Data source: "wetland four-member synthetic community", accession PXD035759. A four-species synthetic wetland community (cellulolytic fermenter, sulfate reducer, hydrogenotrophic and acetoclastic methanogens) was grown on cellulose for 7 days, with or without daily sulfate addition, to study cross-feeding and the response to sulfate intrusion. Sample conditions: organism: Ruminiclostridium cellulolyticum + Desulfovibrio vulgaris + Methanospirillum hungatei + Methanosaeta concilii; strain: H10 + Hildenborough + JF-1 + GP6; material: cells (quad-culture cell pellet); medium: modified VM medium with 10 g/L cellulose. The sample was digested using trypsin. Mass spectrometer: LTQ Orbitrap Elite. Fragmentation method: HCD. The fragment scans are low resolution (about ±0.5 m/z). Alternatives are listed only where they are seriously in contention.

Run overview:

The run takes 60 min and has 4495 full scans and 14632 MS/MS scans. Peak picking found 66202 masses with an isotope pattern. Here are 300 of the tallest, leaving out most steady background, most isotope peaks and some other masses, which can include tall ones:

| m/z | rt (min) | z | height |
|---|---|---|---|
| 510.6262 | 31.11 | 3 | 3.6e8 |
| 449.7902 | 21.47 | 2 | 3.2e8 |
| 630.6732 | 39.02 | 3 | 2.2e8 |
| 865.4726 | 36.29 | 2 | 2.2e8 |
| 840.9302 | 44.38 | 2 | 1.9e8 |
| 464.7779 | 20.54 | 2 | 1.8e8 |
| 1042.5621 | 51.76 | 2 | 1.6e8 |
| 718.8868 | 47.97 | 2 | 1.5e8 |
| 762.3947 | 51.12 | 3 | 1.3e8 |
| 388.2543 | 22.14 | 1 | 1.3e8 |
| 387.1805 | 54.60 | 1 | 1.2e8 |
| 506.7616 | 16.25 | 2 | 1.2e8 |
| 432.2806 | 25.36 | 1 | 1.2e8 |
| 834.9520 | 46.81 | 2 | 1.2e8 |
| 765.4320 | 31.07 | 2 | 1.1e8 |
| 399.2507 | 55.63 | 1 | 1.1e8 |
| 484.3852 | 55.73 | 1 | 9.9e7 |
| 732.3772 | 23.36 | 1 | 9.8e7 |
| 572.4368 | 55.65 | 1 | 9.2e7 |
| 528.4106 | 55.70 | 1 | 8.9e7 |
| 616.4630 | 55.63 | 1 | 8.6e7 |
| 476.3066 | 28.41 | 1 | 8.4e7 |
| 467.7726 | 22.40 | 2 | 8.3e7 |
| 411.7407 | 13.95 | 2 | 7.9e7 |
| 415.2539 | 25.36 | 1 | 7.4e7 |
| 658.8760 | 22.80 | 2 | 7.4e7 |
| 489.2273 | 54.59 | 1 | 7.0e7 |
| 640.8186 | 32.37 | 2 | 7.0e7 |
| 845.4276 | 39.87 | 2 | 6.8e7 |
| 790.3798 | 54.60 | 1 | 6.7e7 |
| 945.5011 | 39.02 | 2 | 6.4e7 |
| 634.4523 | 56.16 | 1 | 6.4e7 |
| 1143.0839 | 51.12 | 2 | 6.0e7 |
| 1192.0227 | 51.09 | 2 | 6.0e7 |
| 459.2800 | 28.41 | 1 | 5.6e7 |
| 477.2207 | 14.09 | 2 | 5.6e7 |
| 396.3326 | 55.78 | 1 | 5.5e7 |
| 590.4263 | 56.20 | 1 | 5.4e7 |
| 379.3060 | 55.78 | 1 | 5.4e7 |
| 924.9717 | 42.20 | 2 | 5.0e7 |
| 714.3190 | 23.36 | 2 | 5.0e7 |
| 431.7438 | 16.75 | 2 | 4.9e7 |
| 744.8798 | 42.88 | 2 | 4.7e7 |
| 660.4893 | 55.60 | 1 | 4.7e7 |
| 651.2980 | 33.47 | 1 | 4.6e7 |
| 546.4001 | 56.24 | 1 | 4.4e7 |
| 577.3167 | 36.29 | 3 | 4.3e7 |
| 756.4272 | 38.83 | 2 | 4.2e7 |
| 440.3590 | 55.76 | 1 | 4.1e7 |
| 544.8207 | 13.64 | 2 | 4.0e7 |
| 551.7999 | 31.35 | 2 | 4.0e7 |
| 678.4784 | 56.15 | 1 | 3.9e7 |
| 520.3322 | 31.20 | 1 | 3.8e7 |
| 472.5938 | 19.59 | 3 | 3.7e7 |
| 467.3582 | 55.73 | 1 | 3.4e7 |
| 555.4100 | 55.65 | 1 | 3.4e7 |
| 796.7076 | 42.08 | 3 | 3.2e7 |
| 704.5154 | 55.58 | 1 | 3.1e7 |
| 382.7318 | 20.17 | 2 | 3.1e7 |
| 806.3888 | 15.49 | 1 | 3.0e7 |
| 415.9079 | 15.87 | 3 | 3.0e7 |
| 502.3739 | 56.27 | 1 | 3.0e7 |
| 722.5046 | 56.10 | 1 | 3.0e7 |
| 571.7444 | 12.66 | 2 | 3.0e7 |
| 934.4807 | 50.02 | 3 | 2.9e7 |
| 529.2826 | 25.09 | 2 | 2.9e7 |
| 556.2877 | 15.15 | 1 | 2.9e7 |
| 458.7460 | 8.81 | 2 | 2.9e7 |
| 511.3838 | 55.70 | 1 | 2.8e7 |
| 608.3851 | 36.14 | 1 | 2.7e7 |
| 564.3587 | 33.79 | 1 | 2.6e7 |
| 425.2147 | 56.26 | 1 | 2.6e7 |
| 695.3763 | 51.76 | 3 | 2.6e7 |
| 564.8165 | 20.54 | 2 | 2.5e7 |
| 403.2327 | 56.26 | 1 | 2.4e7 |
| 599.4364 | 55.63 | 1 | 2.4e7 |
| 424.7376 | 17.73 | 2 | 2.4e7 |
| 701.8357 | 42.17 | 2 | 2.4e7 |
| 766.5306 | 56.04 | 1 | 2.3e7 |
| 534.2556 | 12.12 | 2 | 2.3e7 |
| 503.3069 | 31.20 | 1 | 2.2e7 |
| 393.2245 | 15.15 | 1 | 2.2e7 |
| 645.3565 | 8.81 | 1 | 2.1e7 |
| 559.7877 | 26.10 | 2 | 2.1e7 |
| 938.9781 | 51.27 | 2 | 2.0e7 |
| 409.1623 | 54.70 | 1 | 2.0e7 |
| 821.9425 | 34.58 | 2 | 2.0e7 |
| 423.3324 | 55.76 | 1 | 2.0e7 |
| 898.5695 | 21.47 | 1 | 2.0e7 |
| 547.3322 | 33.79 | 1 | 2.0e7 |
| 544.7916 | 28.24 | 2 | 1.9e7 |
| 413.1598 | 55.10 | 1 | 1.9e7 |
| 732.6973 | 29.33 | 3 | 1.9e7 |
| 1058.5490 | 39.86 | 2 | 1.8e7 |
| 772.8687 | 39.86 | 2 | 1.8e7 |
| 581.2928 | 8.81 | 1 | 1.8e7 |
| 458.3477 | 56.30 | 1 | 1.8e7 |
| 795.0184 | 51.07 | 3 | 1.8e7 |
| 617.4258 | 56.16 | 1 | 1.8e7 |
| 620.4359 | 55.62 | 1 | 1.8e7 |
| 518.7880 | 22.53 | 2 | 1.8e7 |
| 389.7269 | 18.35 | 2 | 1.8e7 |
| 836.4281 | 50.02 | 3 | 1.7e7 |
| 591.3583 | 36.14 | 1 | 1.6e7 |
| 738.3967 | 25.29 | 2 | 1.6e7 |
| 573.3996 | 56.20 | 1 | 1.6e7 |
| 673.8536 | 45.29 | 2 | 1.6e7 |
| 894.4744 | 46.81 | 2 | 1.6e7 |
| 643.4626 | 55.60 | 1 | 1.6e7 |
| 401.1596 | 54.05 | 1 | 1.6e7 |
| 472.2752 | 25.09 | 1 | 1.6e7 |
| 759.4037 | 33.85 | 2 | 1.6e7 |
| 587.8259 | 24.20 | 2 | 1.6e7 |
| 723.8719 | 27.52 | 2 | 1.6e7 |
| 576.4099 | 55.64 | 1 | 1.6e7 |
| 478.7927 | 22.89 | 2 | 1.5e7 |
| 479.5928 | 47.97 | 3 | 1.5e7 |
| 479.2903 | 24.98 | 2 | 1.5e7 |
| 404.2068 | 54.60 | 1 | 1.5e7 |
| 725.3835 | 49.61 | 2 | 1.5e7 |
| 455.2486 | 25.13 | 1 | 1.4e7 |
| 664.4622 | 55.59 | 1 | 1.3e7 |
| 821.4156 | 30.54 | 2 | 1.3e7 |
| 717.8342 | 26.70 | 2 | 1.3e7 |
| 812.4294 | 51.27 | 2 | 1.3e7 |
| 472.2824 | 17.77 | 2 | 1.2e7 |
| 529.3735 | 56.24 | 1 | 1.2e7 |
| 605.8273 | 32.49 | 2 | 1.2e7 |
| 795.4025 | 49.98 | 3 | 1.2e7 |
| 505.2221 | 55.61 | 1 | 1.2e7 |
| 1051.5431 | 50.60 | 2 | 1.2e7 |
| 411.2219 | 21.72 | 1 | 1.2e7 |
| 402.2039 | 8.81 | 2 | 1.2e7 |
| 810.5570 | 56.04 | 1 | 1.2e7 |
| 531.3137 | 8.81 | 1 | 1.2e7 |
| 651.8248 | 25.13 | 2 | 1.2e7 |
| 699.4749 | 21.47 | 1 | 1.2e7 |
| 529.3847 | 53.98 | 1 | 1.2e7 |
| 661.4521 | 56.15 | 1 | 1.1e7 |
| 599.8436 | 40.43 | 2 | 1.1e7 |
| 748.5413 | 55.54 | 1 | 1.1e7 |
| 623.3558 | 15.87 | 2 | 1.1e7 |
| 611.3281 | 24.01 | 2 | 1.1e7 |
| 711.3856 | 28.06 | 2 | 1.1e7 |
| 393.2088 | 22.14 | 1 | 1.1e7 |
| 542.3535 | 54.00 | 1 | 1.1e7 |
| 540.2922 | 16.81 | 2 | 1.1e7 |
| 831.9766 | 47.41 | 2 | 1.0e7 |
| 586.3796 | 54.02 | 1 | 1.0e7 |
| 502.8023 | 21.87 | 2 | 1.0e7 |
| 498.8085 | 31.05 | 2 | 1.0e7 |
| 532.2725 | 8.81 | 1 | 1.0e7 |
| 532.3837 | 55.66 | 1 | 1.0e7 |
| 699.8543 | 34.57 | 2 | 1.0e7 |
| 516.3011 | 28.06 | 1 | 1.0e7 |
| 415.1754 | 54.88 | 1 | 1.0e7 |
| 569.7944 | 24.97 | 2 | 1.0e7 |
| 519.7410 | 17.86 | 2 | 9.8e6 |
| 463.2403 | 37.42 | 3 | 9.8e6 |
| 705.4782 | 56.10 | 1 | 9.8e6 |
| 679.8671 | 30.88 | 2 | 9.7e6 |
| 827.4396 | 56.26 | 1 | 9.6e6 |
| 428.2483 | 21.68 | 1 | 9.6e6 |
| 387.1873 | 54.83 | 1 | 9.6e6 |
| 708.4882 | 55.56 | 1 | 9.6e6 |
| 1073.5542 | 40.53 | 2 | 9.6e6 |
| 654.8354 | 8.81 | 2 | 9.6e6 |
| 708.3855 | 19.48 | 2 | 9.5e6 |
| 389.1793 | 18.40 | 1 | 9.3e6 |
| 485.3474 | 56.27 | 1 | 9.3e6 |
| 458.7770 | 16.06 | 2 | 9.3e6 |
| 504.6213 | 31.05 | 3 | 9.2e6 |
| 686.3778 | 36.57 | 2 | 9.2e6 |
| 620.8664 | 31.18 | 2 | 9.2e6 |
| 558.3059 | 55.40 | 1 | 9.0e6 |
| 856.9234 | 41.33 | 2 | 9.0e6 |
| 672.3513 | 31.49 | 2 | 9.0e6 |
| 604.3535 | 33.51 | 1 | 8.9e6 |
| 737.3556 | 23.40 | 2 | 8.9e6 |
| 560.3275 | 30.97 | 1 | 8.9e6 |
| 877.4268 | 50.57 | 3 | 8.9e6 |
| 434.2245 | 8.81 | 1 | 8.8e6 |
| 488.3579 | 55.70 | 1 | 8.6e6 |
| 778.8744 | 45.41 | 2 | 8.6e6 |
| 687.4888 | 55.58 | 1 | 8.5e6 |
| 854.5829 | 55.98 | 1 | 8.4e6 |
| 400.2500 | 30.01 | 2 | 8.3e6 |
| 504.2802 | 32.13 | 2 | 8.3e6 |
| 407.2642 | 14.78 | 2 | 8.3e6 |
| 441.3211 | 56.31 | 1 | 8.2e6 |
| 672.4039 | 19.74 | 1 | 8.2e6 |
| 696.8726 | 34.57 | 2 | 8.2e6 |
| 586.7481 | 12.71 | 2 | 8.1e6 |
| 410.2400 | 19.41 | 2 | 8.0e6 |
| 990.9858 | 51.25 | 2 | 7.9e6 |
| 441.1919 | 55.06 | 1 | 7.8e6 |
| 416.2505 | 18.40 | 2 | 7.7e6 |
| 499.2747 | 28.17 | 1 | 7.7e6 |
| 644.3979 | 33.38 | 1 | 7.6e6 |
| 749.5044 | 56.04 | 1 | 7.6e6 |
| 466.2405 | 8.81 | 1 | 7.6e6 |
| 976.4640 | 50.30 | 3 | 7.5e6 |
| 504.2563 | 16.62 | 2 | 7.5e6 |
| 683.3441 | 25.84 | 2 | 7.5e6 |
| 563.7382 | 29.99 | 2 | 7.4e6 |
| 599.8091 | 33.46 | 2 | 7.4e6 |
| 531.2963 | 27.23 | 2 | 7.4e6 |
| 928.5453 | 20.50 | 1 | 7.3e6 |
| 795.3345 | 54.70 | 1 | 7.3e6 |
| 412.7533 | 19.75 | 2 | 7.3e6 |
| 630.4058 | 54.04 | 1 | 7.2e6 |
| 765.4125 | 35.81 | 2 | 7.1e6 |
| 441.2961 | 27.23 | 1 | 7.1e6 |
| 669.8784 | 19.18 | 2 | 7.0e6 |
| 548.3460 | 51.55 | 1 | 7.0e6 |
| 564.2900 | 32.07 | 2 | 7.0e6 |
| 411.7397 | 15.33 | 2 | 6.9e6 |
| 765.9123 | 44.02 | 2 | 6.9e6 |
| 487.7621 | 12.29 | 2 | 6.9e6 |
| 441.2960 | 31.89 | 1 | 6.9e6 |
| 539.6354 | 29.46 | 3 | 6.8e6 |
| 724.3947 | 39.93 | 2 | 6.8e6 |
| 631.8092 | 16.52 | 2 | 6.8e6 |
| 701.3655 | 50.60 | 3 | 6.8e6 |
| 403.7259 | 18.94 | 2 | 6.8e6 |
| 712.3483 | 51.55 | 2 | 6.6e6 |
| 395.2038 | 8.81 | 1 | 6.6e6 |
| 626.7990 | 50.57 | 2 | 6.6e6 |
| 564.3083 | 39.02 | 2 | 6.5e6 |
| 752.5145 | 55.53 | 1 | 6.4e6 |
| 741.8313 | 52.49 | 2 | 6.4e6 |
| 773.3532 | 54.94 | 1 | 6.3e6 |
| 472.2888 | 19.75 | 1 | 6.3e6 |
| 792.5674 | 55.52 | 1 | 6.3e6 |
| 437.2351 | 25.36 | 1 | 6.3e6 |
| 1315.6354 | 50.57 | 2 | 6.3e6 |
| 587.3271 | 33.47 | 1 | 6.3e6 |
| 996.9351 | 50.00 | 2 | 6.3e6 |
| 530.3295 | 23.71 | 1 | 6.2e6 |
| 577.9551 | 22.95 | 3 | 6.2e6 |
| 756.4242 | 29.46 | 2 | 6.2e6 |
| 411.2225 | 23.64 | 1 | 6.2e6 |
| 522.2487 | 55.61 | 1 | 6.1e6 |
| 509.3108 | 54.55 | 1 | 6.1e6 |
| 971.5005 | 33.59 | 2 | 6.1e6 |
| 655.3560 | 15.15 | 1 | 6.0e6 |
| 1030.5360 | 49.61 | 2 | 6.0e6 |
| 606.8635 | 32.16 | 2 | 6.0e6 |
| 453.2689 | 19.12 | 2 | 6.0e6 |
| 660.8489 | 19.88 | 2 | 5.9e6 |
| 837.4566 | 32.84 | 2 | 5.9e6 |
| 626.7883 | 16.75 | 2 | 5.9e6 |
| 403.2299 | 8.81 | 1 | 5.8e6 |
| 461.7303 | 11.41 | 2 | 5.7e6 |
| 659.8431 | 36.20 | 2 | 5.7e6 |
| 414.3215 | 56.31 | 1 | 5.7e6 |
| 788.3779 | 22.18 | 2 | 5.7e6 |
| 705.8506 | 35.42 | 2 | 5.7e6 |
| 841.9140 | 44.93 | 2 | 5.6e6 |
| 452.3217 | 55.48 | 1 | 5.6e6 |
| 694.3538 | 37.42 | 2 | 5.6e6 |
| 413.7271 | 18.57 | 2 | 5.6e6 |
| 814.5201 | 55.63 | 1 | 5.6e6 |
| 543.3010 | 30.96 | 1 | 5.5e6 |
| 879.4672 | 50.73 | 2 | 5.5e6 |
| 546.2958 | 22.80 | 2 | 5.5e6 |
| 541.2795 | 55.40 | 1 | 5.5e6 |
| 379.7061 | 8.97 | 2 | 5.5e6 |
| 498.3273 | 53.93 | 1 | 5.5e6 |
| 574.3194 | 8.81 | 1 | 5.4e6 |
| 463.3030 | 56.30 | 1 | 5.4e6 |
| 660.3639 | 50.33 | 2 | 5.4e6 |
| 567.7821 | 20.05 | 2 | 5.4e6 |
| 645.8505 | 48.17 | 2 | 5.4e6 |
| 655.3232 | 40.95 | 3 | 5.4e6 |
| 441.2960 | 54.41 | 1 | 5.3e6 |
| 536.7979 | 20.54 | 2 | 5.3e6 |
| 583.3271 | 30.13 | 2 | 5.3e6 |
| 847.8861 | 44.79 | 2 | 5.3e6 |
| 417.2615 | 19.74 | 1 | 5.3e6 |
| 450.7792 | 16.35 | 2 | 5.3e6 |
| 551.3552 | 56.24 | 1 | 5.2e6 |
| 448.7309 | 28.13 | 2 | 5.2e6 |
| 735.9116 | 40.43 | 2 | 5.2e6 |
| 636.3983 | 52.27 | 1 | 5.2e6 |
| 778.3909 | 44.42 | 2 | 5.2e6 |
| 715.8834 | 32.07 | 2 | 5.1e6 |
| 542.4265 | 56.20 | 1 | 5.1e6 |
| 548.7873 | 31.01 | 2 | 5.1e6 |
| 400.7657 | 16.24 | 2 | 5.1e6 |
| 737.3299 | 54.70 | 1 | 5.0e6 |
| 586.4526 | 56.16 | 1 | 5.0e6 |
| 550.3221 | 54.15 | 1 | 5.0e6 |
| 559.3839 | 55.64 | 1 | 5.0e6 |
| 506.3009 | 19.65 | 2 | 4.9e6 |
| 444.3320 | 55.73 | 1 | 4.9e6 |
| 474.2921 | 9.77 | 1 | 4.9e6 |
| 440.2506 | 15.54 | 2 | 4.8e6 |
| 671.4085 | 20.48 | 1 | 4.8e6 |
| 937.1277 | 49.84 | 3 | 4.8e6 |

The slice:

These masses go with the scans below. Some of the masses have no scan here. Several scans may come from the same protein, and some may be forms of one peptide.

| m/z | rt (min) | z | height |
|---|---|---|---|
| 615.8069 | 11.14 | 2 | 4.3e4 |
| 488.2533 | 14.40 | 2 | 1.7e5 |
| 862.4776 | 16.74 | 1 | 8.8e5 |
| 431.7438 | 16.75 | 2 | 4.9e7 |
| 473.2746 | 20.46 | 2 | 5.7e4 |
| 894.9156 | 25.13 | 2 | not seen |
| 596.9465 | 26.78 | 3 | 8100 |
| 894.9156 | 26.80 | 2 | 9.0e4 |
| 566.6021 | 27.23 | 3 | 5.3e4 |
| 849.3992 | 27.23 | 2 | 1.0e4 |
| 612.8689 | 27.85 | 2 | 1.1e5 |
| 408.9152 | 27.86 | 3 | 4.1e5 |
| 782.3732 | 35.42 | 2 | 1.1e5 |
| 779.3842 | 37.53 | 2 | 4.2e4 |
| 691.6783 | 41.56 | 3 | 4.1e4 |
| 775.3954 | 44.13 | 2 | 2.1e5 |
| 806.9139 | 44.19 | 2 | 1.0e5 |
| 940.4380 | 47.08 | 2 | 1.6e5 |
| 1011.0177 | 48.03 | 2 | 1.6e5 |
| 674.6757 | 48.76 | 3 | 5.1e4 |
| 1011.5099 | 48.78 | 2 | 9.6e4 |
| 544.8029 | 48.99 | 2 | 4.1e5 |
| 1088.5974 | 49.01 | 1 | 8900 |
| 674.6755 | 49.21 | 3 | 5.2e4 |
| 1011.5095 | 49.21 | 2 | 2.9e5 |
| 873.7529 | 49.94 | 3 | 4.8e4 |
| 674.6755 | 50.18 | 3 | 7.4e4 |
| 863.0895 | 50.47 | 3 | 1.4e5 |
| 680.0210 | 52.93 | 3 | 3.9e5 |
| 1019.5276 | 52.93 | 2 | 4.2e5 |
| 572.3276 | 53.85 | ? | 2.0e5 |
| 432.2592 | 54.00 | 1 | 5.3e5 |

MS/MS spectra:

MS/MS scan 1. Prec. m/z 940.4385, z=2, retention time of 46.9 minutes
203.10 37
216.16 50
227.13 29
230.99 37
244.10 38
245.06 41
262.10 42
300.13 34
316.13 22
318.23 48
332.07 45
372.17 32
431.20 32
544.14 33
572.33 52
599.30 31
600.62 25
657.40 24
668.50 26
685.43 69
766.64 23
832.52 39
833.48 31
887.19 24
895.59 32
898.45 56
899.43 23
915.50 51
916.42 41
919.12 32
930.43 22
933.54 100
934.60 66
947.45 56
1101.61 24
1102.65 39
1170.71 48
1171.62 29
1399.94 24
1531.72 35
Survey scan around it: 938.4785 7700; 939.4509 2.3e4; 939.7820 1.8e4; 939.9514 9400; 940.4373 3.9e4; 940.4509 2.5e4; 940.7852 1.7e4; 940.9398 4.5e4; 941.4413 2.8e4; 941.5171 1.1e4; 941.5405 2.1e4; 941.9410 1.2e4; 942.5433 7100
Call: LSYAHLFTPASIDDSQD
Estimated confidence: fairly confident
Not ruled out: none
Labelled peaks: y2 262.10, b5 572.33, a6 657.40, b6 685.43, b14++ 766.64, b7 832.52, b8-H2O 915.50, y9-NH3 930.43, b8 933.54, b8 M+1 934.60, y9 947.45, b10 1101.61, b14 1531.72

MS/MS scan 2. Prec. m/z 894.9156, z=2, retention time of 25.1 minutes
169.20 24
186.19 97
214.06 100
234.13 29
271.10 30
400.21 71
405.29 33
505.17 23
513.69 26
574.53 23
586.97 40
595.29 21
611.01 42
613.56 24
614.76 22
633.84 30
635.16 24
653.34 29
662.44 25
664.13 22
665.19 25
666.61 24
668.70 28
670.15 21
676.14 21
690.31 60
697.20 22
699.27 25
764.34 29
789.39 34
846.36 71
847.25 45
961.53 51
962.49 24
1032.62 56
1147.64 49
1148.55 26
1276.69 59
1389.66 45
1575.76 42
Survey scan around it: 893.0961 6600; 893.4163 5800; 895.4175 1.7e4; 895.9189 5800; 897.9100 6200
Call: NVGEIEDADGVGQ(+0.98)VGNSK
Estimated confidence: tentative
Not ruled out: NVGEIEDADGVGQVGN(+0.98)SK [doubtful]
The site of the modification is ambiguous.
Labelled peaks (best match): a2 186.19, b2 214.06, y2 234.13, b3 271.10, b4 400.21, y4 405.29, y12++ 574.53, y7 690.31, y8 789.39, y9 846.36, y9 M+1 847.25, y10 961.53, y10 M+1 962.49, y11 1032.62, y12 1147.64, y12 M+1 1148.55, y13 1276.69, y14 1389.66, y16 1575.76

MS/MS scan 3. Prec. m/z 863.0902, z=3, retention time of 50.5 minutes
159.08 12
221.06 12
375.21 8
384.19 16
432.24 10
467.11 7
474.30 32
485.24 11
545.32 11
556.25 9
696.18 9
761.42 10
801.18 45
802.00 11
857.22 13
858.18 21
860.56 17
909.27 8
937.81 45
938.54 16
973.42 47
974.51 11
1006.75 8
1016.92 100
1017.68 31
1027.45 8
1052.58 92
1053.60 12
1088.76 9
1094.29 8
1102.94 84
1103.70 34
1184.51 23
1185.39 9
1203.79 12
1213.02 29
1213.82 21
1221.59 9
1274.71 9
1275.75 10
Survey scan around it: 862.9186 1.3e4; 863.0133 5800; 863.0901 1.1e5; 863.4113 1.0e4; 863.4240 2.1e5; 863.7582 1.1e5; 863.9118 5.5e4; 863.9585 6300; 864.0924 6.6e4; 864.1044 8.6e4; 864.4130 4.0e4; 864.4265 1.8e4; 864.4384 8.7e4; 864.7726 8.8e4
Call: YGYTASAGTDPTKADDIVTDLWVK
Estimated confidence: confident
Not ruled out: none
Labelled peaks: imm(W) 159.08, b2 221.06, b3 384.19, y3 432.24, b4-H2O 467.11, b4 485.24, y4 545.32, b5 556.25, y6 761.42, y14++ 801.18, p-H2O+++ 857.22, y7 860.56, y16++ 909.27, y17++ 937.81, y8 or y18++ 973.42, y19++ 1016.92, y9 1088.76, y21++ 1102.94, y22++ 1184.51, y10 1203.79, y23++ 1213.02, y11 1274.71

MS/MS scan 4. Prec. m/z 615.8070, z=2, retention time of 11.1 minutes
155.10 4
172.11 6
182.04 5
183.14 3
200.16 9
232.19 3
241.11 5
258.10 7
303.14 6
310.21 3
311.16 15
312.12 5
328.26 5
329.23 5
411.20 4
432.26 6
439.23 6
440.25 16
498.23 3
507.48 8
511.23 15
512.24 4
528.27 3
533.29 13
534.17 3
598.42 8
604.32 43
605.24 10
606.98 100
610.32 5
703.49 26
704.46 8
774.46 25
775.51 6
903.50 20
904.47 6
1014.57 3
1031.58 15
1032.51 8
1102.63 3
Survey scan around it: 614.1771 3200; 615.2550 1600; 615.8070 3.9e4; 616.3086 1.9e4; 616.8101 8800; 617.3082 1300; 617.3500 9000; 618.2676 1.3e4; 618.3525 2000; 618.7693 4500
Call: QAQEAVATEAGR
Estimated confidence: confident
Not ruled out: none
Labelled peaks: a2 172.11, b2-H2O 182.04, b2 200.16, y2 232.19, y3 303.14, b3-H2O 310.21, b3-NH3 311.16, b3 328.26, y4 432.26, b4-H2O 439.23, b4-NH3 440.25, y10-H2O++ 507.48, b5-NH3 511.23, b5-NH3 M+1 512.24, b5 528.27, y5 533.29, y5 M+1 534.17, y6 604.32, y6 M+1 605.24, p-H2O++ 606.98, b6-NH3 610.32, y7 703.49, y7 M+1 704.46, y8 774.46, y8 M+1 775.51, y9 903.50, y9 M+1 904.47, y10-NH3 1014.57, y10 1031.58, y10 M+1 1032.51, y11 1102.63

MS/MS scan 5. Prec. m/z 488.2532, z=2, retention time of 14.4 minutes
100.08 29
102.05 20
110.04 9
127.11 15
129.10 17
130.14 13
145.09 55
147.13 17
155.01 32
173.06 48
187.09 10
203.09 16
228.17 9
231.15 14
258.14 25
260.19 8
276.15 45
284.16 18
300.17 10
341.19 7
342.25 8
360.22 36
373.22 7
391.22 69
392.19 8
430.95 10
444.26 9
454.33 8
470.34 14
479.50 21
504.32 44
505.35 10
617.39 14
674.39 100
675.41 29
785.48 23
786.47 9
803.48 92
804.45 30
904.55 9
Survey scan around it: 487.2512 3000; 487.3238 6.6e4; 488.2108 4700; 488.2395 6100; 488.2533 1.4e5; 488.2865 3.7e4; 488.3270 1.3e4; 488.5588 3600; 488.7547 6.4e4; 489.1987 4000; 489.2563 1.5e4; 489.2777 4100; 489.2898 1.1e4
Call: ATEGIIDEK
Estimated confidence: confident
Not ruled out: none
Labelled peaks: y1-H2O 129.10, a2 145.09, y1 147.13, b2-H2O 155.01, b2 173.06, y2-H2O 258.14, y2 276.15, b3-H2O 284.16, b4-H2O 341.19, y3-H2O 373.22, y3 391.22, y3 M+1 392.19, b5-H2O 454.33, p-H2O++ 479.50, y4 504.32, y4 M+1 505.35, y5 617.39, y6 674.39, y6 M+1 675.41, y7-H2O 785.48, y7-H2O M+1 786.47, y7 803.48, y7 M+1 804.45, y8 904.55

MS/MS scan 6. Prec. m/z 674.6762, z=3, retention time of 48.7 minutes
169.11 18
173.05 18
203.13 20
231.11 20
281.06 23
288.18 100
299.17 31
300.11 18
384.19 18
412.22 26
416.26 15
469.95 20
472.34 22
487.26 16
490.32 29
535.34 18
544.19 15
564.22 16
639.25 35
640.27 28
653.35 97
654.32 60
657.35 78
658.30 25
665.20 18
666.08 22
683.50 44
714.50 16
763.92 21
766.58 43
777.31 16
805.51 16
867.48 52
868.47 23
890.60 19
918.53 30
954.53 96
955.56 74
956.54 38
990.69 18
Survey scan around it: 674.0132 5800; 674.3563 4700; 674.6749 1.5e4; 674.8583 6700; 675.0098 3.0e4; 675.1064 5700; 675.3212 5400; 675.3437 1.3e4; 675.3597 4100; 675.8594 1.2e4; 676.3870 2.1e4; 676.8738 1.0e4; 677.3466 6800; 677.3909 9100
Call: TQ(+0.98)GQAGIPSNISTLYSDIR
Estimated confidence: fairly confident
Not ruled out: none
Labelled peaks: a2 203.13, b2 231.11, b3 or y2 288.18, b9-H2O++ 412.22, b4 416.26, y4-H2O 472.34, b5 487.26, y4 490.32, b6 544.19, y5 653.35, b7 657.35, b7 M+1 658.30, y12++ 683.50, y6 766.58, y7 867.48, y7 M+1 868.47, y8 954.53, y8 M+1 955.56

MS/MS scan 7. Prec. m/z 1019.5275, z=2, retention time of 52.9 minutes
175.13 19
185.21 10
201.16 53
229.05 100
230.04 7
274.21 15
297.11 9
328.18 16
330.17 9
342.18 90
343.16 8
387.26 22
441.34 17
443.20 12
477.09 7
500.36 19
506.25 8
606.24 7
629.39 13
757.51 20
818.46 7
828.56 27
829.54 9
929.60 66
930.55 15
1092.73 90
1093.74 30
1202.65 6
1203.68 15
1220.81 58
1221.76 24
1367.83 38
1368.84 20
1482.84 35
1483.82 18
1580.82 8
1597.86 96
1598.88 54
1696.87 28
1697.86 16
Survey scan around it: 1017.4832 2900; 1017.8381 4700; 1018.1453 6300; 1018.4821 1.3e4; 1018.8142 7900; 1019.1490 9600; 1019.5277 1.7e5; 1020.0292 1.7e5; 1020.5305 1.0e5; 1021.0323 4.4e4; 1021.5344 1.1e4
Call: DILVDDFQYTAQELLVR
Estimated confidence: confident
Not ruled out: none
Labelled peaks: y1 175.13, a2 201.16, b2 229.05, y2 274.21, b3 342.18, y3 387.26, b4 441.34, y4 500.36, y5 629.39, y6 757.51, b7 818.46, y7 828.56, y7 M+1 829.54, y8 929.60, y8 M+1 930.55, y9 1092.73, y9 M+1 1093.74, y10-H2O 1202.65, y10-NH3 1203.68, y10 1220.81, y10 M+1 1221.76, y11 1367.83, y11 M+1 1368.84, y12 1482.84, y12 M+1 1483.82, y13-NH3 1580.82, y13 1597.86, y13 M+1 1598.88, y14 1696.87, y14 M+1 1697.86

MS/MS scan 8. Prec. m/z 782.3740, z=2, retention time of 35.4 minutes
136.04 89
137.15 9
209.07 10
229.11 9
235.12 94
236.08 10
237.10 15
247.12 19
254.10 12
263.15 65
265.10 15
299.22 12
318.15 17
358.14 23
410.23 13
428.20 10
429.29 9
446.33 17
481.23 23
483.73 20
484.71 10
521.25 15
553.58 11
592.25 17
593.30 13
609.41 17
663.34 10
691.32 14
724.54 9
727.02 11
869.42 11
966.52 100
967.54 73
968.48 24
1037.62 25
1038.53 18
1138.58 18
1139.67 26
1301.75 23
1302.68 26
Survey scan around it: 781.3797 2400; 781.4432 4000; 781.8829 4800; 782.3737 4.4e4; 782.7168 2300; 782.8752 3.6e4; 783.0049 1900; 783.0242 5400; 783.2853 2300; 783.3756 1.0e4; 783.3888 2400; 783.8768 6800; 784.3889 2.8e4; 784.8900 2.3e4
Call: VYYTAPMEYAVEK
Estimated confidence: confident
Not ruled out: none
Labelled peaks: imm(Y) 136.04, a2 235.12, b2 263.15, y4 446.33, y8++ 483.73, y5 609.41, y7 869.42, y8 966.52, y8 M+1 967.54, y9 1037.62, y9 M+1 1038.53, y10 1138.58, y11 1301.75

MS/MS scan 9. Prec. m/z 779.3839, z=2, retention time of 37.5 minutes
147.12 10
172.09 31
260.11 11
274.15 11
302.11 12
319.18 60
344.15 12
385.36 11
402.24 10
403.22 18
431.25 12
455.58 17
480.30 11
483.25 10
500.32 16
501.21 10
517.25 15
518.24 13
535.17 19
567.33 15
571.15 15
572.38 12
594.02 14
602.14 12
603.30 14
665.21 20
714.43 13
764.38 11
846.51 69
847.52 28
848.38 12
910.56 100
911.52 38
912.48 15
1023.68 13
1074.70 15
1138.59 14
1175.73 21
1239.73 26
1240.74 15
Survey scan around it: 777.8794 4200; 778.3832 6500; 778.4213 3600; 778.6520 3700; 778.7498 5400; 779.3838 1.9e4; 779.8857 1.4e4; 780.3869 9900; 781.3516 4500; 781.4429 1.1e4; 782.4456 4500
Call: NGFTDIPVM(+15.99)SYAVK
Estimated confidence: confident
Not ruled out: none
Labelled peaks: y1 147.12, b2 172.09, b3-NH3 302.11, b3 319.18, b4-H2O 402.24, b4-NH3 403.22, y4 480.30, b5-H2O 517.25, b5 535.17, y5 567.33, y6 714.43, y8 910.56, y8 M+1 911.52, y9 1023.68, y10 1138.59, y11 1239.73, y11 M+1 1240.74

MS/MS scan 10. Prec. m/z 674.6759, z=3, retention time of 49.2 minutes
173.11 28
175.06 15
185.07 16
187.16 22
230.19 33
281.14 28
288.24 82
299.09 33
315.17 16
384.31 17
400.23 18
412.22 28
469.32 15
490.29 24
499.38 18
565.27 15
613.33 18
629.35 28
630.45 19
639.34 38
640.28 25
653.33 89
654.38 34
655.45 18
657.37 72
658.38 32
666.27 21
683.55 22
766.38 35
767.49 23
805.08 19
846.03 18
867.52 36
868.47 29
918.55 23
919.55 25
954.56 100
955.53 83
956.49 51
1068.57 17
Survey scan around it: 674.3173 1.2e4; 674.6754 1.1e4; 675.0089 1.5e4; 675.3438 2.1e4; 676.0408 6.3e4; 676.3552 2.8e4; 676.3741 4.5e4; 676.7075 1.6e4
The same precursor as scan 6 and at about the same time. A modification may sit on another residue here, which would move the fragments between the two sites. Shared peaks include scan 6's b7, y4, y5, y6, y7, y8 and y12++.
Call: TQGQ(+0.98)AGIPSNISTLYSDIR
Estimated confidence: fairly confident
Not ruled out: TQ(+0.98)GQAGIPSNISTLYSDIR [doubtful]
The site of the modification is ambiguous.
Labelled peaks (best match): y1 175.06, b2 230.19, y2 288.24, b9-H2O++ 412.22, b10-H2O++ or b5-H2O 469.32, y4 490.29, b7-H2O 639.34, y5 653.33, y5 M+1 654.38, b7 657.37, b7 M+1 658.38, y12++ 683.55, y6 766.38, y7 867.52, y8 954.56, b11 1068.57

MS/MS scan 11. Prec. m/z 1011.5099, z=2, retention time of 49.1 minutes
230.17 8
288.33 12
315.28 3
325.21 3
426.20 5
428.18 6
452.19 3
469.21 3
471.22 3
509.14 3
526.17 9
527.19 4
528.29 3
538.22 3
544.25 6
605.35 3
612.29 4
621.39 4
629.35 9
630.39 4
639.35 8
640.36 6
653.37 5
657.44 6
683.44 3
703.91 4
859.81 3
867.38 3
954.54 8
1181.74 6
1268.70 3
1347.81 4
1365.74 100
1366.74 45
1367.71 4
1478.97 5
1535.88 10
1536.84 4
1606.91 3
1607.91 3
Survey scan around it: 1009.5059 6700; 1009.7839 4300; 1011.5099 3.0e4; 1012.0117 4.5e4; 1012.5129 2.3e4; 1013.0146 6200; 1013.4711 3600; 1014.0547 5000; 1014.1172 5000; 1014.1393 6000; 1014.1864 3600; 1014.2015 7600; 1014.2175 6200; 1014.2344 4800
Same neutral mass as scan 10, in a different charge state and at about the same time. Recurring here: scan 10's b2, b7, y2, y5, y7, y8 and y12++.
Call: TQGQ(+0.98)AGIPSNISTLYSDIR
Estimated confidence: leaning
Not ruled out: TQ(+0.98)GQAGIPSNISTLYSDIR [doubtful]
The site of the modification is ambiguous.
Labelled peaks (best match): b2 230.17, y2 288.33, b5-H2O 469.21, b6-H2O 526.17, b6 544.25, a7 629.35, b7-H2O 639.35, y5 653.37, b7 657.44, y12++ 683.44, y7 867.38, y8 954.54, y10 1181.74, y11 1268.70, y12-H2O 1347.81, y12 1365.74, y12 M+1 1366.74, y13 1478.97, y14 1535.88, y14 M+1 1536.84, y15 1606.91, y15 M+1 1607.91

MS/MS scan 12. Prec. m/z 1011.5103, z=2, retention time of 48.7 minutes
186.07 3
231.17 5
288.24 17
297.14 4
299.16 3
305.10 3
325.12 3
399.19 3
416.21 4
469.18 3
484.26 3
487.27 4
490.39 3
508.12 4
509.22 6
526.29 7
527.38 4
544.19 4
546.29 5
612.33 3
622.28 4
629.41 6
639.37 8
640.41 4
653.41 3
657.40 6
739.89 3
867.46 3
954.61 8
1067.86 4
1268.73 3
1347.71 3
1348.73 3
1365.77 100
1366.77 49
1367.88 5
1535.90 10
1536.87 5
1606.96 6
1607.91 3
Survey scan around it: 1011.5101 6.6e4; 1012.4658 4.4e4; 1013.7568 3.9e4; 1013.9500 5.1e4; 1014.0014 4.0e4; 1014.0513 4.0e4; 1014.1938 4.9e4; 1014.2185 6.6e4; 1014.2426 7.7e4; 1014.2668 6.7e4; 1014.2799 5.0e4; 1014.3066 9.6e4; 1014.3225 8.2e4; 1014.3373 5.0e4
The same neutral mass as scan 10, in a different charge state and at about the same time. A modification may sit on another residue here, which would move the fragments between the two sites. Recurring here: that scan's b7, y4, y5, y7 and y8.
Call: TQ(+0.98)GQAGIPSNISTLYSDIR
Estimated confidence: fairly confident
Not ruled out: none
Labelled peaks: b2 231.17, y2 or b3 288.24, b4-NH3 399.19, b4 416.21, b5-H2O 469.18, b5 487.27, y4 490.39, b6-H2O 526.29, b6 544.19, a7 629.41, b7-H2O 639.37, y5 653.41, b7 657.40, y13++ 739.89, y7 867.46, y8 954.61, y11 1268.73, y12-H2O 1347.71, y12-NH3 1348.73, y12 1365.77, y12 M+1 1366.77, y14 1535.90, y14 M+1 1536.87, y15 1606.96, y15 M+1 1607.91

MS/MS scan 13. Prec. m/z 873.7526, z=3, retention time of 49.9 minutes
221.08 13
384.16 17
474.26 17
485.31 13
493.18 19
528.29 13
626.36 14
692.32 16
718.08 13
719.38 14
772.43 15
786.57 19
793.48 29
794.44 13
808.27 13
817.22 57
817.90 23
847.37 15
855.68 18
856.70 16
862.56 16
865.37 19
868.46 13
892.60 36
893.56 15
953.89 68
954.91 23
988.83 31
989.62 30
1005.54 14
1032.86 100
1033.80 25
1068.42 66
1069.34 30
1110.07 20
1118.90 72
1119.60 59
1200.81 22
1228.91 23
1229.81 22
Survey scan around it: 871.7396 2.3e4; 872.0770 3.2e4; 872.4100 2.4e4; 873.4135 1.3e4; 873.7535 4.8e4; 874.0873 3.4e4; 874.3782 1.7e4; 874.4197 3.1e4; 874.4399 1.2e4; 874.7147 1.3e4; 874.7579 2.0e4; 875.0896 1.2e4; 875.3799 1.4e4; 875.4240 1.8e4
Relative to scan 3, the neutral mass is about 31.99 Da heavier. The peaks in common include that scan's b2, b3 and b4. Moved by the same mass, divided by the ion's charge: that scan's y6 to 793.48, y7 to 892.60, y14++ to 817.22, y17++ to 953.89, y19++ to 1032.86.
Call: YGYTASAGTDPTKADDIVTDLW(+31.99)VK
Estimated confidence: fairly confident
Not ruled out: none
Labelled peaks: b2 221.08, b3 384.16, b4 485.31, a5 528.29, y5 692.32, y12++ 718.08, y6 793.48, y6 M+1 794.44, b16++ or y14-H2O++ 808.27, y14++ 817.22, b17-H2O++ 855.68, y7 892.60, y7 M+1 893.56, y17++ 953.89, y18++ 988.83, y8 1005.54, y19++ 1032.86, y20++ 1068.42, y21++ 1118.90, y23++ 1228.91

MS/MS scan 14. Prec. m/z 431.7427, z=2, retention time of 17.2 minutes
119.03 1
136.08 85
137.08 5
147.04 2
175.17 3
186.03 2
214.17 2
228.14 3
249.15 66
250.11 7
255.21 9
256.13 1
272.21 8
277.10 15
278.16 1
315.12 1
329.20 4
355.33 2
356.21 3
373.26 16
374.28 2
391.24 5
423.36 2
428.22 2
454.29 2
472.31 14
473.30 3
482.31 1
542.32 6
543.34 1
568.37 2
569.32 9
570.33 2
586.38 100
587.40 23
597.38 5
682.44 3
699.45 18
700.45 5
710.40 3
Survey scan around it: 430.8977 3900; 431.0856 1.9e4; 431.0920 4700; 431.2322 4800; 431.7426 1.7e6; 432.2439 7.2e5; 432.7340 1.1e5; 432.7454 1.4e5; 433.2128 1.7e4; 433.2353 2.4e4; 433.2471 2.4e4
Call: YLNVTPR
Estimated confidence: confident
Not ruled out: none
Labelled peaks: y1 175.17, a2 249.15, y2-NH3 255.21, y2 272.21, b2 277.10, y3-H2O 355.33, y3-NH3 356.21, y3 or b3-H2O 373.26, b3 391.24, y4-H2O 454.29, y4 472.31, y5-H2O 568.37, y5-NH3 569.32, y5-NH3 M+1 570.33, y5 586.38, y5 M+1 587.40, y6-NH3 682.44, y6 699.45, y6 M+1 700.45

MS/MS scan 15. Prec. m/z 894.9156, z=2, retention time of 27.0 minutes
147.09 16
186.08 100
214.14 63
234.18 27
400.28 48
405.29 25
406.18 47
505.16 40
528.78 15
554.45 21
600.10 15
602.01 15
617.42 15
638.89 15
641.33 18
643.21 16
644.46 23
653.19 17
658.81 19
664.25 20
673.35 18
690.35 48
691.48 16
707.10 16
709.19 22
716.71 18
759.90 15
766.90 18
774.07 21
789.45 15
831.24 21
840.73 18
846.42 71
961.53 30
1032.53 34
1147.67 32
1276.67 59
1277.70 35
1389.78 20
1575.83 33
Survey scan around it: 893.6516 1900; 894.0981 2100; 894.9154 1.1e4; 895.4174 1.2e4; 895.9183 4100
Call: NVGEIEDADGVGQVGN(+0.98)SK
Estimated confidence: fairly confident
Not ruled out: none
Labelled peaks: y1 147.09, a2 186.08, b2 214.14, y2 234.18, b4 400.28, y4 406.18, y5 505.16, y13++ 638.89, y7-NH3 673.35, y7 690.35, y7 M+1 691.48, y15++ 759.90, y8 789.45, y9 846.42, y10 961.53, y11 1032.53, y12 1147.67, y13 1276.67, y13 M+1 1277.70, y14 1389.78, y16 1575.83

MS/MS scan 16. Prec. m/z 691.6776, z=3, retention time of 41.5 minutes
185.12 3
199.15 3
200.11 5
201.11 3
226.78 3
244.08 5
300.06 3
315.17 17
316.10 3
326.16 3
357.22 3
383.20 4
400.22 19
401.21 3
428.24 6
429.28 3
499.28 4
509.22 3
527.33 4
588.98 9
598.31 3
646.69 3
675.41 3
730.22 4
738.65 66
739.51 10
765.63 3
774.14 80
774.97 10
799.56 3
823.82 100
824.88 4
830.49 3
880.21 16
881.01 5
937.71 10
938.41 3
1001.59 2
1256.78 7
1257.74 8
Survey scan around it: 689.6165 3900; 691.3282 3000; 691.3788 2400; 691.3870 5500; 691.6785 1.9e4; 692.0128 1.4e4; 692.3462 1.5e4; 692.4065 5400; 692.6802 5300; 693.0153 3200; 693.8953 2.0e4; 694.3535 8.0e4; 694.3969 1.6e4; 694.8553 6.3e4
Call: AGADIVAPSDMMDGRINALR
Estimated confidence: fairly confident
Not ruled out: none
Labelled peaks: b3 200.11, b4 315.17, a5 or y7++ 400.22, b5 428.24, a6 499.28, b6-H2O 509.22, b6 527.33, y10++ 588.98, b7 598.31, y13++ 738.65, y14++ 774.14, y7 799.56, y15++ 823.82, y16++ 880.21, y17++ 937.71, y19++ 1001.59

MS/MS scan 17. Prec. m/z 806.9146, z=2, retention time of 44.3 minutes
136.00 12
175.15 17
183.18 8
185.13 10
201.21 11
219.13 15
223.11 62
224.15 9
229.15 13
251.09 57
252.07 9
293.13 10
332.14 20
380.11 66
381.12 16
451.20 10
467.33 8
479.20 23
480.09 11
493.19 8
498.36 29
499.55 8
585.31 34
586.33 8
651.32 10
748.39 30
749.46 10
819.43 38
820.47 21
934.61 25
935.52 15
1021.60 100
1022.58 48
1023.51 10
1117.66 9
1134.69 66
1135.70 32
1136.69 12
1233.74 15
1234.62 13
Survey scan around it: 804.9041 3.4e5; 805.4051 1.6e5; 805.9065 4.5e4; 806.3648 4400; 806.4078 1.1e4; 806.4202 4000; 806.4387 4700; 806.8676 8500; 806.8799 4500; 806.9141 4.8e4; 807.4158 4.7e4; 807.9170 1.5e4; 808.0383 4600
Call: SYEVLSDAYSPIIR
Estimated confidence: confident
Not ruled out: none
Labelled peaks: imm(Y) 136.00, y1 175.15, a2 223.11, b2 251.09, b3 380.11, b3 M+1 381.12, a4 451.20, b4 479.20, y4 498.36, y4 M+1 499.55, y5 585.31, y5 M+1 586.33, a6 651.32, y6 748.39, y6 M+1 749.46, y7 819.43, y7 M+1 820.47, y8 934.61, y8 M+1 935.52, y9 1021.60, y9 M+1 1022.58, y10-NH3 1117.66, y10 1134.69, y10 M+1 1135.70, y11 1233.74, y11 M+1 1234.62

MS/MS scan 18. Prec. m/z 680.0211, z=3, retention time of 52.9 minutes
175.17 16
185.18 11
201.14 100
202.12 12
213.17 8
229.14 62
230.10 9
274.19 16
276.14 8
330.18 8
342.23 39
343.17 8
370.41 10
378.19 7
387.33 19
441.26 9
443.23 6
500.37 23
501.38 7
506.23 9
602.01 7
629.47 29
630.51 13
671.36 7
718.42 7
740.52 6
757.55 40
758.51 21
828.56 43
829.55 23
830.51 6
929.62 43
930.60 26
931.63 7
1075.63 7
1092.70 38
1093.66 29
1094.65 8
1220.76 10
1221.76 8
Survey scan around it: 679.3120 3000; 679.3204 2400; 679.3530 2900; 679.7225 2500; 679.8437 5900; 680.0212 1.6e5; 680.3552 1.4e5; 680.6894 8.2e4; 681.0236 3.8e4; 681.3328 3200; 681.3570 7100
Same neutral mass as scan 7, in a different charge state and at about the same time. The peaks in common include that scan's y3, y4, y5, y6, y7, y8, y9 and y10.
Call: DILVDDFQYTAQELLVR
Estimated confidence: confident
Not ruled out: none
Labelled peaks: y1 175.17, a2 201.14, b2 229.14, y2 274.19, b3 342.23, y3 387.33, b4 441.26, y4 500.37, y4 M+1 501.38, y10-H2O++ 602.01, y5 629.47, y5 M+1 630.51, b6 671.36, y6-NH3 740.52, y6 757.55, y6 M+1 758.51, y7 828.56, y7 M+1 829.55, y8 929.62, y8 M+1 930.60, y9-NH3 1075.63, y9 1092.70, y9 M+1 1093.66, y10 1220.76, y10 M+1 1221.76

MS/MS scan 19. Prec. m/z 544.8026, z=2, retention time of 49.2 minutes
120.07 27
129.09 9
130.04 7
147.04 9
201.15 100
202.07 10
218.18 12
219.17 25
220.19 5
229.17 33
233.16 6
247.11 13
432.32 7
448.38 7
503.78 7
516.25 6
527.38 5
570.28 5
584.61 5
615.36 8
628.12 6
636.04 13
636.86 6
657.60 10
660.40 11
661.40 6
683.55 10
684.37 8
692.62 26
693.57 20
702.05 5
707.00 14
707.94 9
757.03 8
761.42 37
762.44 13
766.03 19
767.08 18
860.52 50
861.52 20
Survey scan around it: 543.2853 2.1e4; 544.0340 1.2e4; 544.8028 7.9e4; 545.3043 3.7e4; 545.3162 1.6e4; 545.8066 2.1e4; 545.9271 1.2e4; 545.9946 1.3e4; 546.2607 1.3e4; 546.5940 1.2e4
Compared with scan 3, this peptide measures about 1498.66 Da lighter. Recurring here: that scan's y3, y6 and y7.
Call: DIVTDLWVK
Estimated confidence: confident
Not ruled out: none
Labelled peaks: y1-H2O 129.09, y1 147.04, a2 201.15, b2 229.17, y3 432.32, a5 516.25, y4-H2O 527.38, y5 660.40, y5 M+1 661.40, y6 761.42, y6 M+1 762.44, y7 860.52, y7 M+1 861.52

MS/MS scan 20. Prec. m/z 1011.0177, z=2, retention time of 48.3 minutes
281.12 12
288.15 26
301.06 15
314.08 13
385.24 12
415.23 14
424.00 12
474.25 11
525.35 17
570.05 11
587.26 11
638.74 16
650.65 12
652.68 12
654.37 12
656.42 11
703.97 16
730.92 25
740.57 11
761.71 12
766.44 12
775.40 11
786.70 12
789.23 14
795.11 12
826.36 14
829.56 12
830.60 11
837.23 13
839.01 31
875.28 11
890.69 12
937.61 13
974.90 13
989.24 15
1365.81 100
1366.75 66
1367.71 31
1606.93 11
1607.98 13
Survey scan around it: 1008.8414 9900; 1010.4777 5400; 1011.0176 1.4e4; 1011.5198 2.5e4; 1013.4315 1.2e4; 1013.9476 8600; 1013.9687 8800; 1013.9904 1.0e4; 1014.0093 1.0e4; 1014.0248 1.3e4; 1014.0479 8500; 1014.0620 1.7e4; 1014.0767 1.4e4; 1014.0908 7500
Call: TQGQAGIPSNISTLYSDIR
Estimated confidence: tentative
Not ruled out: none
Labelled peaks: y2 288.15, y3-H2O 385.24, b4 415.23, b6-H2O 525.35, b7 656.42, y13-H2O++ 730.92, y6 766.44, y15-H2O++ 795.11, y8-NH3 or b10-NH3 937.61, y12 1365.81, y12 M+1 1366.75, y15 1606.93, y15 M+1 1607.98

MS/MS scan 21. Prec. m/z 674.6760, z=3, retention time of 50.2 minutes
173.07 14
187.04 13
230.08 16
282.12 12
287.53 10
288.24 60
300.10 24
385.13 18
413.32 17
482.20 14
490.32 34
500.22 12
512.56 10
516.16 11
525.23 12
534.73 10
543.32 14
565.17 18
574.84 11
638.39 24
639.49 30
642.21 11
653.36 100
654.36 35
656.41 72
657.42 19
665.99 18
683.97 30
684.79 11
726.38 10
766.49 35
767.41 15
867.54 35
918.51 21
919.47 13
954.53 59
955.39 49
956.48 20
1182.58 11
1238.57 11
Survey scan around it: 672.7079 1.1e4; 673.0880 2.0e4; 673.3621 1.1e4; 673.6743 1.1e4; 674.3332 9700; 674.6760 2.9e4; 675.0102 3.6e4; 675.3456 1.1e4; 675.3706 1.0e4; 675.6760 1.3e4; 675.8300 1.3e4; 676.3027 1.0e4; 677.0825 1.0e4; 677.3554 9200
The same neutral mass as scan 12, at another charge, but 2 min later. A modification may sit on another residue here, which would move the fragments between the two sites. The peaks in common include that scan's y4, y5, y7 and y8.
Call: TQGQAGIPSN(+0.98)ISTLYSDIR
Estimated confidence: fairly confident
Not ruled out: none
Labelled peaks: b2 230.08, y2 288.24, y4 490.32, b6-H2O or y9-H2O++ 525.23, b11++ or y9++ 534.73, b6 543.32, b7-H2O 638.39, y5 653.36, y5 M+1 654.36, b7 656.41, b7 M+1 657.42, y12++ 683.97, y6 766.49, y6 M+1 767.41, y7 867.54, y8 954.53, y10 1182.58

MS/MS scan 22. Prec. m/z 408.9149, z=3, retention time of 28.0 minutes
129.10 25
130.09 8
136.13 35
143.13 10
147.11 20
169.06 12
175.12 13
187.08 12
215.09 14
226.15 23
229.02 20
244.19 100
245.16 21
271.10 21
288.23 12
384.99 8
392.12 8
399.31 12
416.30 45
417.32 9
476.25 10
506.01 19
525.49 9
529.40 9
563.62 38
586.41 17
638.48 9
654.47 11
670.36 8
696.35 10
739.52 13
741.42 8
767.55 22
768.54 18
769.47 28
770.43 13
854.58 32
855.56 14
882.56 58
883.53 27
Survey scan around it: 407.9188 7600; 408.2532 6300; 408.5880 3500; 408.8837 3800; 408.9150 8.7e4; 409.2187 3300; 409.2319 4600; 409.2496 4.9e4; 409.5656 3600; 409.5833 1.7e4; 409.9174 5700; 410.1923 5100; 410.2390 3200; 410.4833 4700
Call: VDELGRVVIPK
Estimated confidence: fairly confident
Not ruled out: IDDLGRVVIPK [doubtful]
Different peptides fit this precursor.
Labelled peaks (best match): y1-H2O 129.10, y1 147.11, a2 187.08, b2 215.09, y2-H2O 226.15, y2 244.19, y7++ 384.99, y9++ 506.01, y10++ 563.62, b6 670.36, a7 741.42, b7 769.47, b7 M+1 770.43

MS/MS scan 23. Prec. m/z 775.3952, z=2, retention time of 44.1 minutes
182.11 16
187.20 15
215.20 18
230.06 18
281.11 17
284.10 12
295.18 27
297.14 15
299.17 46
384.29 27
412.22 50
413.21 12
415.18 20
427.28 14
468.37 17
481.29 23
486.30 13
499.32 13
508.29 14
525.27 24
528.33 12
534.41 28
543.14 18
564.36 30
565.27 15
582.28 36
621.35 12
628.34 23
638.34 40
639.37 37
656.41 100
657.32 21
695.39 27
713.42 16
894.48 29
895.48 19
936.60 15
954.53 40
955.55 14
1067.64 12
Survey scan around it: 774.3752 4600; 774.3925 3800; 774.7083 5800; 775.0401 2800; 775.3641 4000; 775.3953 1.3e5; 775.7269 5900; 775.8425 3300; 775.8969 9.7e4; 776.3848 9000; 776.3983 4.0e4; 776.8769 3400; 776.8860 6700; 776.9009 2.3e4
Relative to scan 21, this peptide measures about 472.23 Da lighter. The peaks in common include scan 21's b2, b6 and b7.
Call: TQGQAGIPSNISTLY
Estimated confidence: confident
Not ruled out: none
Labelled peaks: y1 182.11, b2 230.06, y2 295.18, b4 415.18, b5-H2O 468.37, b5 486.30, b6-H2O 525.27, b6 543.14, a7 628.34, b7-H2O 638.34, b7 656.41, b7 M+1 657.32, y8 894.48, y8 M+1 895.48, b10 954.53, b10 M+1 955.55, b11 1067.64

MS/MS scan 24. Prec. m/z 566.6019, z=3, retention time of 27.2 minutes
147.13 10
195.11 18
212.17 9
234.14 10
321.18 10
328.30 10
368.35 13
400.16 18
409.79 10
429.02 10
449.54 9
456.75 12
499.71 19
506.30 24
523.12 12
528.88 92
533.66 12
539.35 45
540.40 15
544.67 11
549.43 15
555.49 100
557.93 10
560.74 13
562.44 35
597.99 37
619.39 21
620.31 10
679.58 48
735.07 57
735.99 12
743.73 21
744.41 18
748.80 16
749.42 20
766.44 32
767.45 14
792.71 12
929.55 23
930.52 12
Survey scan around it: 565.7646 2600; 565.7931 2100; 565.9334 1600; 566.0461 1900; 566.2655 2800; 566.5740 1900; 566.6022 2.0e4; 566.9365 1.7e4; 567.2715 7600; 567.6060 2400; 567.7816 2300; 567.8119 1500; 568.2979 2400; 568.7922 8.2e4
Call: NPEYAGHYFINASSK
Estimated confidence: confident
Not ruled out: none
Labelled peaks: y1 147.13, b2-NH3 195.11, b2 212.17, y2 234.14, y3 321.18, y5 506.30, y14+++ 528.88, y9++ 533.66, p-H2O+++ 560.74, y10++ 562.44, y11++ 597.99, y6 619.39, y6 M+1 620.31, y12++ 679.58, y13-H2O++ 735.07, y13++ 743.73, y7 766.44, y7 M+1 767.45, y14++ 792.71, y8 929.55, y8 M+1 930.52

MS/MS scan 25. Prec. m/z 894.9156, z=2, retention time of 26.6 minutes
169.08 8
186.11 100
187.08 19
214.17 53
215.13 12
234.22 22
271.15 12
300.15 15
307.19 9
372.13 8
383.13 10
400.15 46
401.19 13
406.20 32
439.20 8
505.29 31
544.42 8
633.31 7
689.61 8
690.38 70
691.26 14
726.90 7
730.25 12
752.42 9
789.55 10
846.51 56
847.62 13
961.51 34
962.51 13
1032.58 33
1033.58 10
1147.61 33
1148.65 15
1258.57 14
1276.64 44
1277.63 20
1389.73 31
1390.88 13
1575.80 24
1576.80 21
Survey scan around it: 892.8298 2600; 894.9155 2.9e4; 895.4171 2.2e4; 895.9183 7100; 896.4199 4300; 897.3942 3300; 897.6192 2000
The same precursor as scan 15 and at about the same time. The peaks in common include that scan's y8, y9, y10, y11, y12, y13, y14 and y16.
Call: NVGEIEDADGVGQVGN(+0.98)SK
Estimated confidence: confident
Not ruled out: none
Labelled peaks: a2 186.11, b2 214.17, y2 234.22, b3 271.15, a4 372.13, b4-NH3 383.13, b4 400.15, b4 M+1 401.19, y4 406.20, y5 505.29, y6 633.31, y7 690.38, y7 M+1 691.26, y8 789.55, y9 846.51, y9 M+1 847.62, y10 961.51, y10 M+1 962.51, y11 1032.58, y11 M+1 1033.58, y12 1147.61, y12 M+1 1148.65, y13-H2O 1258.57, y13 1276.64, y13 M+1 1277.63, y14 1389.73, y14 M+1 1390.88, y16 1575.80, y16 M+1 1576.80

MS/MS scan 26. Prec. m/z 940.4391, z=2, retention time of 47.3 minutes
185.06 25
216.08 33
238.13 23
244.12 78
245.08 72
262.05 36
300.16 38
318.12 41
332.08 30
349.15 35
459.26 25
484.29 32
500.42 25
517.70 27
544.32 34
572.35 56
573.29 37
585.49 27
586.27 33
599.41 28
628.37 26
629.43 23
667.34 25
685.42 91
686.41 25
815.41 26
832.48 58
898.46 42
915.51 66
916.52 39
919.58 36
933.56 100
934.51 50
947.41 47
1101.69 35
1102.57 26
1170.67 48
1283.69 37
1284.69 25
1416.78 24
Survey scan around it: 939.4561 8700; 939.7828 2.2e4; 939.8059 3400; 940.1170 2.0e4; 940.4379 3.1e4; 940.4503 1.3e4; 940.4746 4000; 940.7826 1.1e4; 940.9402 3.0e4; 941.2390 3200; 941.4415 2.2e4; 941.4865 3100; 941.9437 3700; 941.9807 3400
Same precursor as scan 1 and at about the same time. Recurring here: that scan's b5, b6, b7, b8, b10, y2 and y9.
Call: LSYAHLFTPASIDDSQD
Estimated confidence: confident
Not ruled out: none
Labelled peaks: y2-H2O 244.12, y2 262.05, y3-NH3 332.08, y3 349.15, a5 544.32, b5 572.35, b6-H2O 667.34, b6 685.42, b6 M+1 686.41, b7-NH3 815.41, b7 832.48, b8-H2O 915.51, b8-H2O M+1 916.52, b8 933.56, b8 M+1 934.51, y9 947.41, b10 1101.69, b10 M+1 1102.57, b11-H2O 1170.67, b12-H2O 1283.69, b12-H2O M+1 1284.69, b13 1416.78

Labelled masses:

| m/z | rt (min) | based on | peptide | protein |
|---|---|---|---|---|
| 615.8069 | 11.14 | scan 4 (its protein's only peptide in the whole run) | QAQEAVATEAGR | rpsB (rests on one peptide) |
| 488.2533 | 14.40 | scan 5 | ATEGIIDEK | Peptidoglycan-binding LysM (B8I3T2) |
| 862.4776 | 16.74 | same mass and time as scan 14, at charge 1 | YLNVTPR | Peptidase C39-like domain-containing protein (B8I7M2) |
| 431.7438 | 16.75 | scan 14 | YLNVTPR | Peptidase C39-like domain-containing protein (B8I7M2) |
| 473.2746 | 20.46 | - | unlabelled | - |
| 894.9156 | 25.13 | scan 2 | NVGEIEDADGVGQ(+0.98)VGNSK (site uncertain) | FeS cluster assembly scaffold protein NifU (B8I3D6) |
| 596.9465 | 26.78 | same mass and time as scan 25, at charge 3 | NVGEIEDADGVGQVGN(+0.98)SK | FeS cluster assembly scaffold protein NifU (B8I3D6) |
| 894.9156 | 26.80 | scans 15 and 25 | NVGEIEDADGVGQVGN(+0.98)SK | FeS cluster assembly scaffold protein NifU (B8I3D6) |
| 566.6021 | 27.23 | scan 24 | NPEYAGHYFINASSK | Phage-associated protein (B8I925) |
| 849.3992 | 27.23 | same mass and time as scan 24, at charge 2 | NPEYAGHYFINASSK | Phage-associated protein (B8I925) |
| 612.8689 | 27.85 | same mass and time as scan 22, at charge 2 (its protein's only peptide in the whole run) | VDELGRVVIPK | Transcriptional regulator, AbrB family (B8I095) (rests on one peptide) |
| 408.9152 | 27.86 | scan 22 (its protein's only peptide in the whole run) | VDELGRVVIPK | Transcriptional regulator, AbrB family (B8I095) (rests on one peptide) |
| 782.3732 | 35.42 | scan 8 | VYYTAPMEYAVEK | Peptidase C39-like domain-containing protein (B8I7M2) |
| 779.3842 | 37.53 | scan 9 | NGFTDIPVM(+15.99)SYAVK | Delta-aminolevulinic acid dehydratase (B8I0R0) |
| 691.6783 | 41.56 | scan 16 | AGADIVAPSDMMDGRINALR | Delta-aminolevulinic acid dehydratase (B8I0R0) |
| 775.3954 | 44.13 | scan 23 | TQGQAGIPSNISTLY | Peptidase C39-like domain-containing protein (B8I7M2) |
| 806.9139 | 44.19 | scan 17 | SYEVLSDAYSPIIR | Peptidoglycan-binding LysM (B8I3T2) |
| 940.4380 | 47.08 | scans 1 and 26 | LSYAHLFTPASIDDSQD | Phage-associated protein (B8I925) |
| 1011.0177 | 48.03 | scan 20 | TQGQAGIPSNISTLYSDIR (uncertain) | Peptidase C39-like domain-containing protein (B8I7M2), if the peptide is right |
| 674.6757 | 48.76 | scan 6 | TQ(+0.98)GQAGIPSNISTLYSDIR | Peptidase C39-like domain-containing protein (B8I7M2) |
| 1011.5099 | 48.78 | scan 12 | TQ(+0.98)GQAGIPSNISTLYSDIR | Peptidase C39-like domain-containing protein (B8I7M2) |
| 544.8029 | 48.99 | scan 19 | DIVTDLWVK | Peptidase C39-like domain-containing protein (B8I7M2) |
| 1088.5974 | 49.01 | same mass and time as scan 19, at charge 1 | DIVTDLWVK | Peptidase C39-like domain-containing protein (B8I7M2) |
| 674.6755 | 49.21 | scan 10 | TQGQ(+0.98)AGIPSNISTLYSDIR (site uncertain) | Peptidase C39-like domain-containing protein (B8I7M2) |
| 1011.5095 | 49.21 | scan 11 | TQGQ(+0.98)AGIPSNISTLYSDIR (site uncertain) | Peptidase C39-like domain-containing protein (B8I7M2) |
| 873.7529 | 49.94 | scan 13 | YGYTASAGTDPTKADDIVTDLW(+31.99)VK | Peptidase C39-like domain-containing protein (B8I7M2) |
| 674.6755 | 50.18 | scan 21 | TQGQAGIPSN(+0.98)ISTLYSDIR | Peptidase C39-like domain-containing protein (B8I7M2) |
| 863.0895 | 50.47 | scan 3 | YGYTASAGTDPTKADDIVTDLWVK | Peptidase C39-like domain-containing protein (B8I7M2) |
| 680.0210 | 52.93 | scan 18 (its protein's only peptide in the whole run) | DILVDDFQYTAQELLVR | DUF1573 domain-containing protein (B8I5Q8) (rests on one peptide) |
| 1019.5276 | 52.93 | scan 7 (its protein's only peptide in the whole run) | DILVDDFQYTAQELLVR | DUF1573 domain-containing protein (B8I5Q8) (rests on one peptide) |
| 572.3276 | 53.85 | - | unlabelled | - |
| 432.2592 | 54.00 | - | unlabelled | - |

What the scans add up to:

- Scans 1, 24 and 26: 2 peptides of Phage-associated protein (Ccel_3065, B8I925). These scans cover residues 17-33 and 94-108 of its 188 residues.
- Scans 3, 6, 8, 10, 11, 12, 13, 14, 19, 21 and 23: 6 peptides of Peptidase C39-like domain-containing protein (Ccel_2796, B8I7M2). These scans cover residues 128-140, 228-234, 260-278 and 284-307 of its 403 residues. Scan 20 may belong here too.
- Scans 5 and 17: 2 peptides of Peptidoglycan-binding LysM (Ccel_0021, B8I3T2). These scans cover residues 297-310 and 456-464 of its 522 residues.
- Scans 9 and 16: 2 peptides of Delta-aminolevulinic acid dehydratase (Ccel_1279, B8I0R0). These scans cover residues 154-173 and 179-192 of its 325 residues.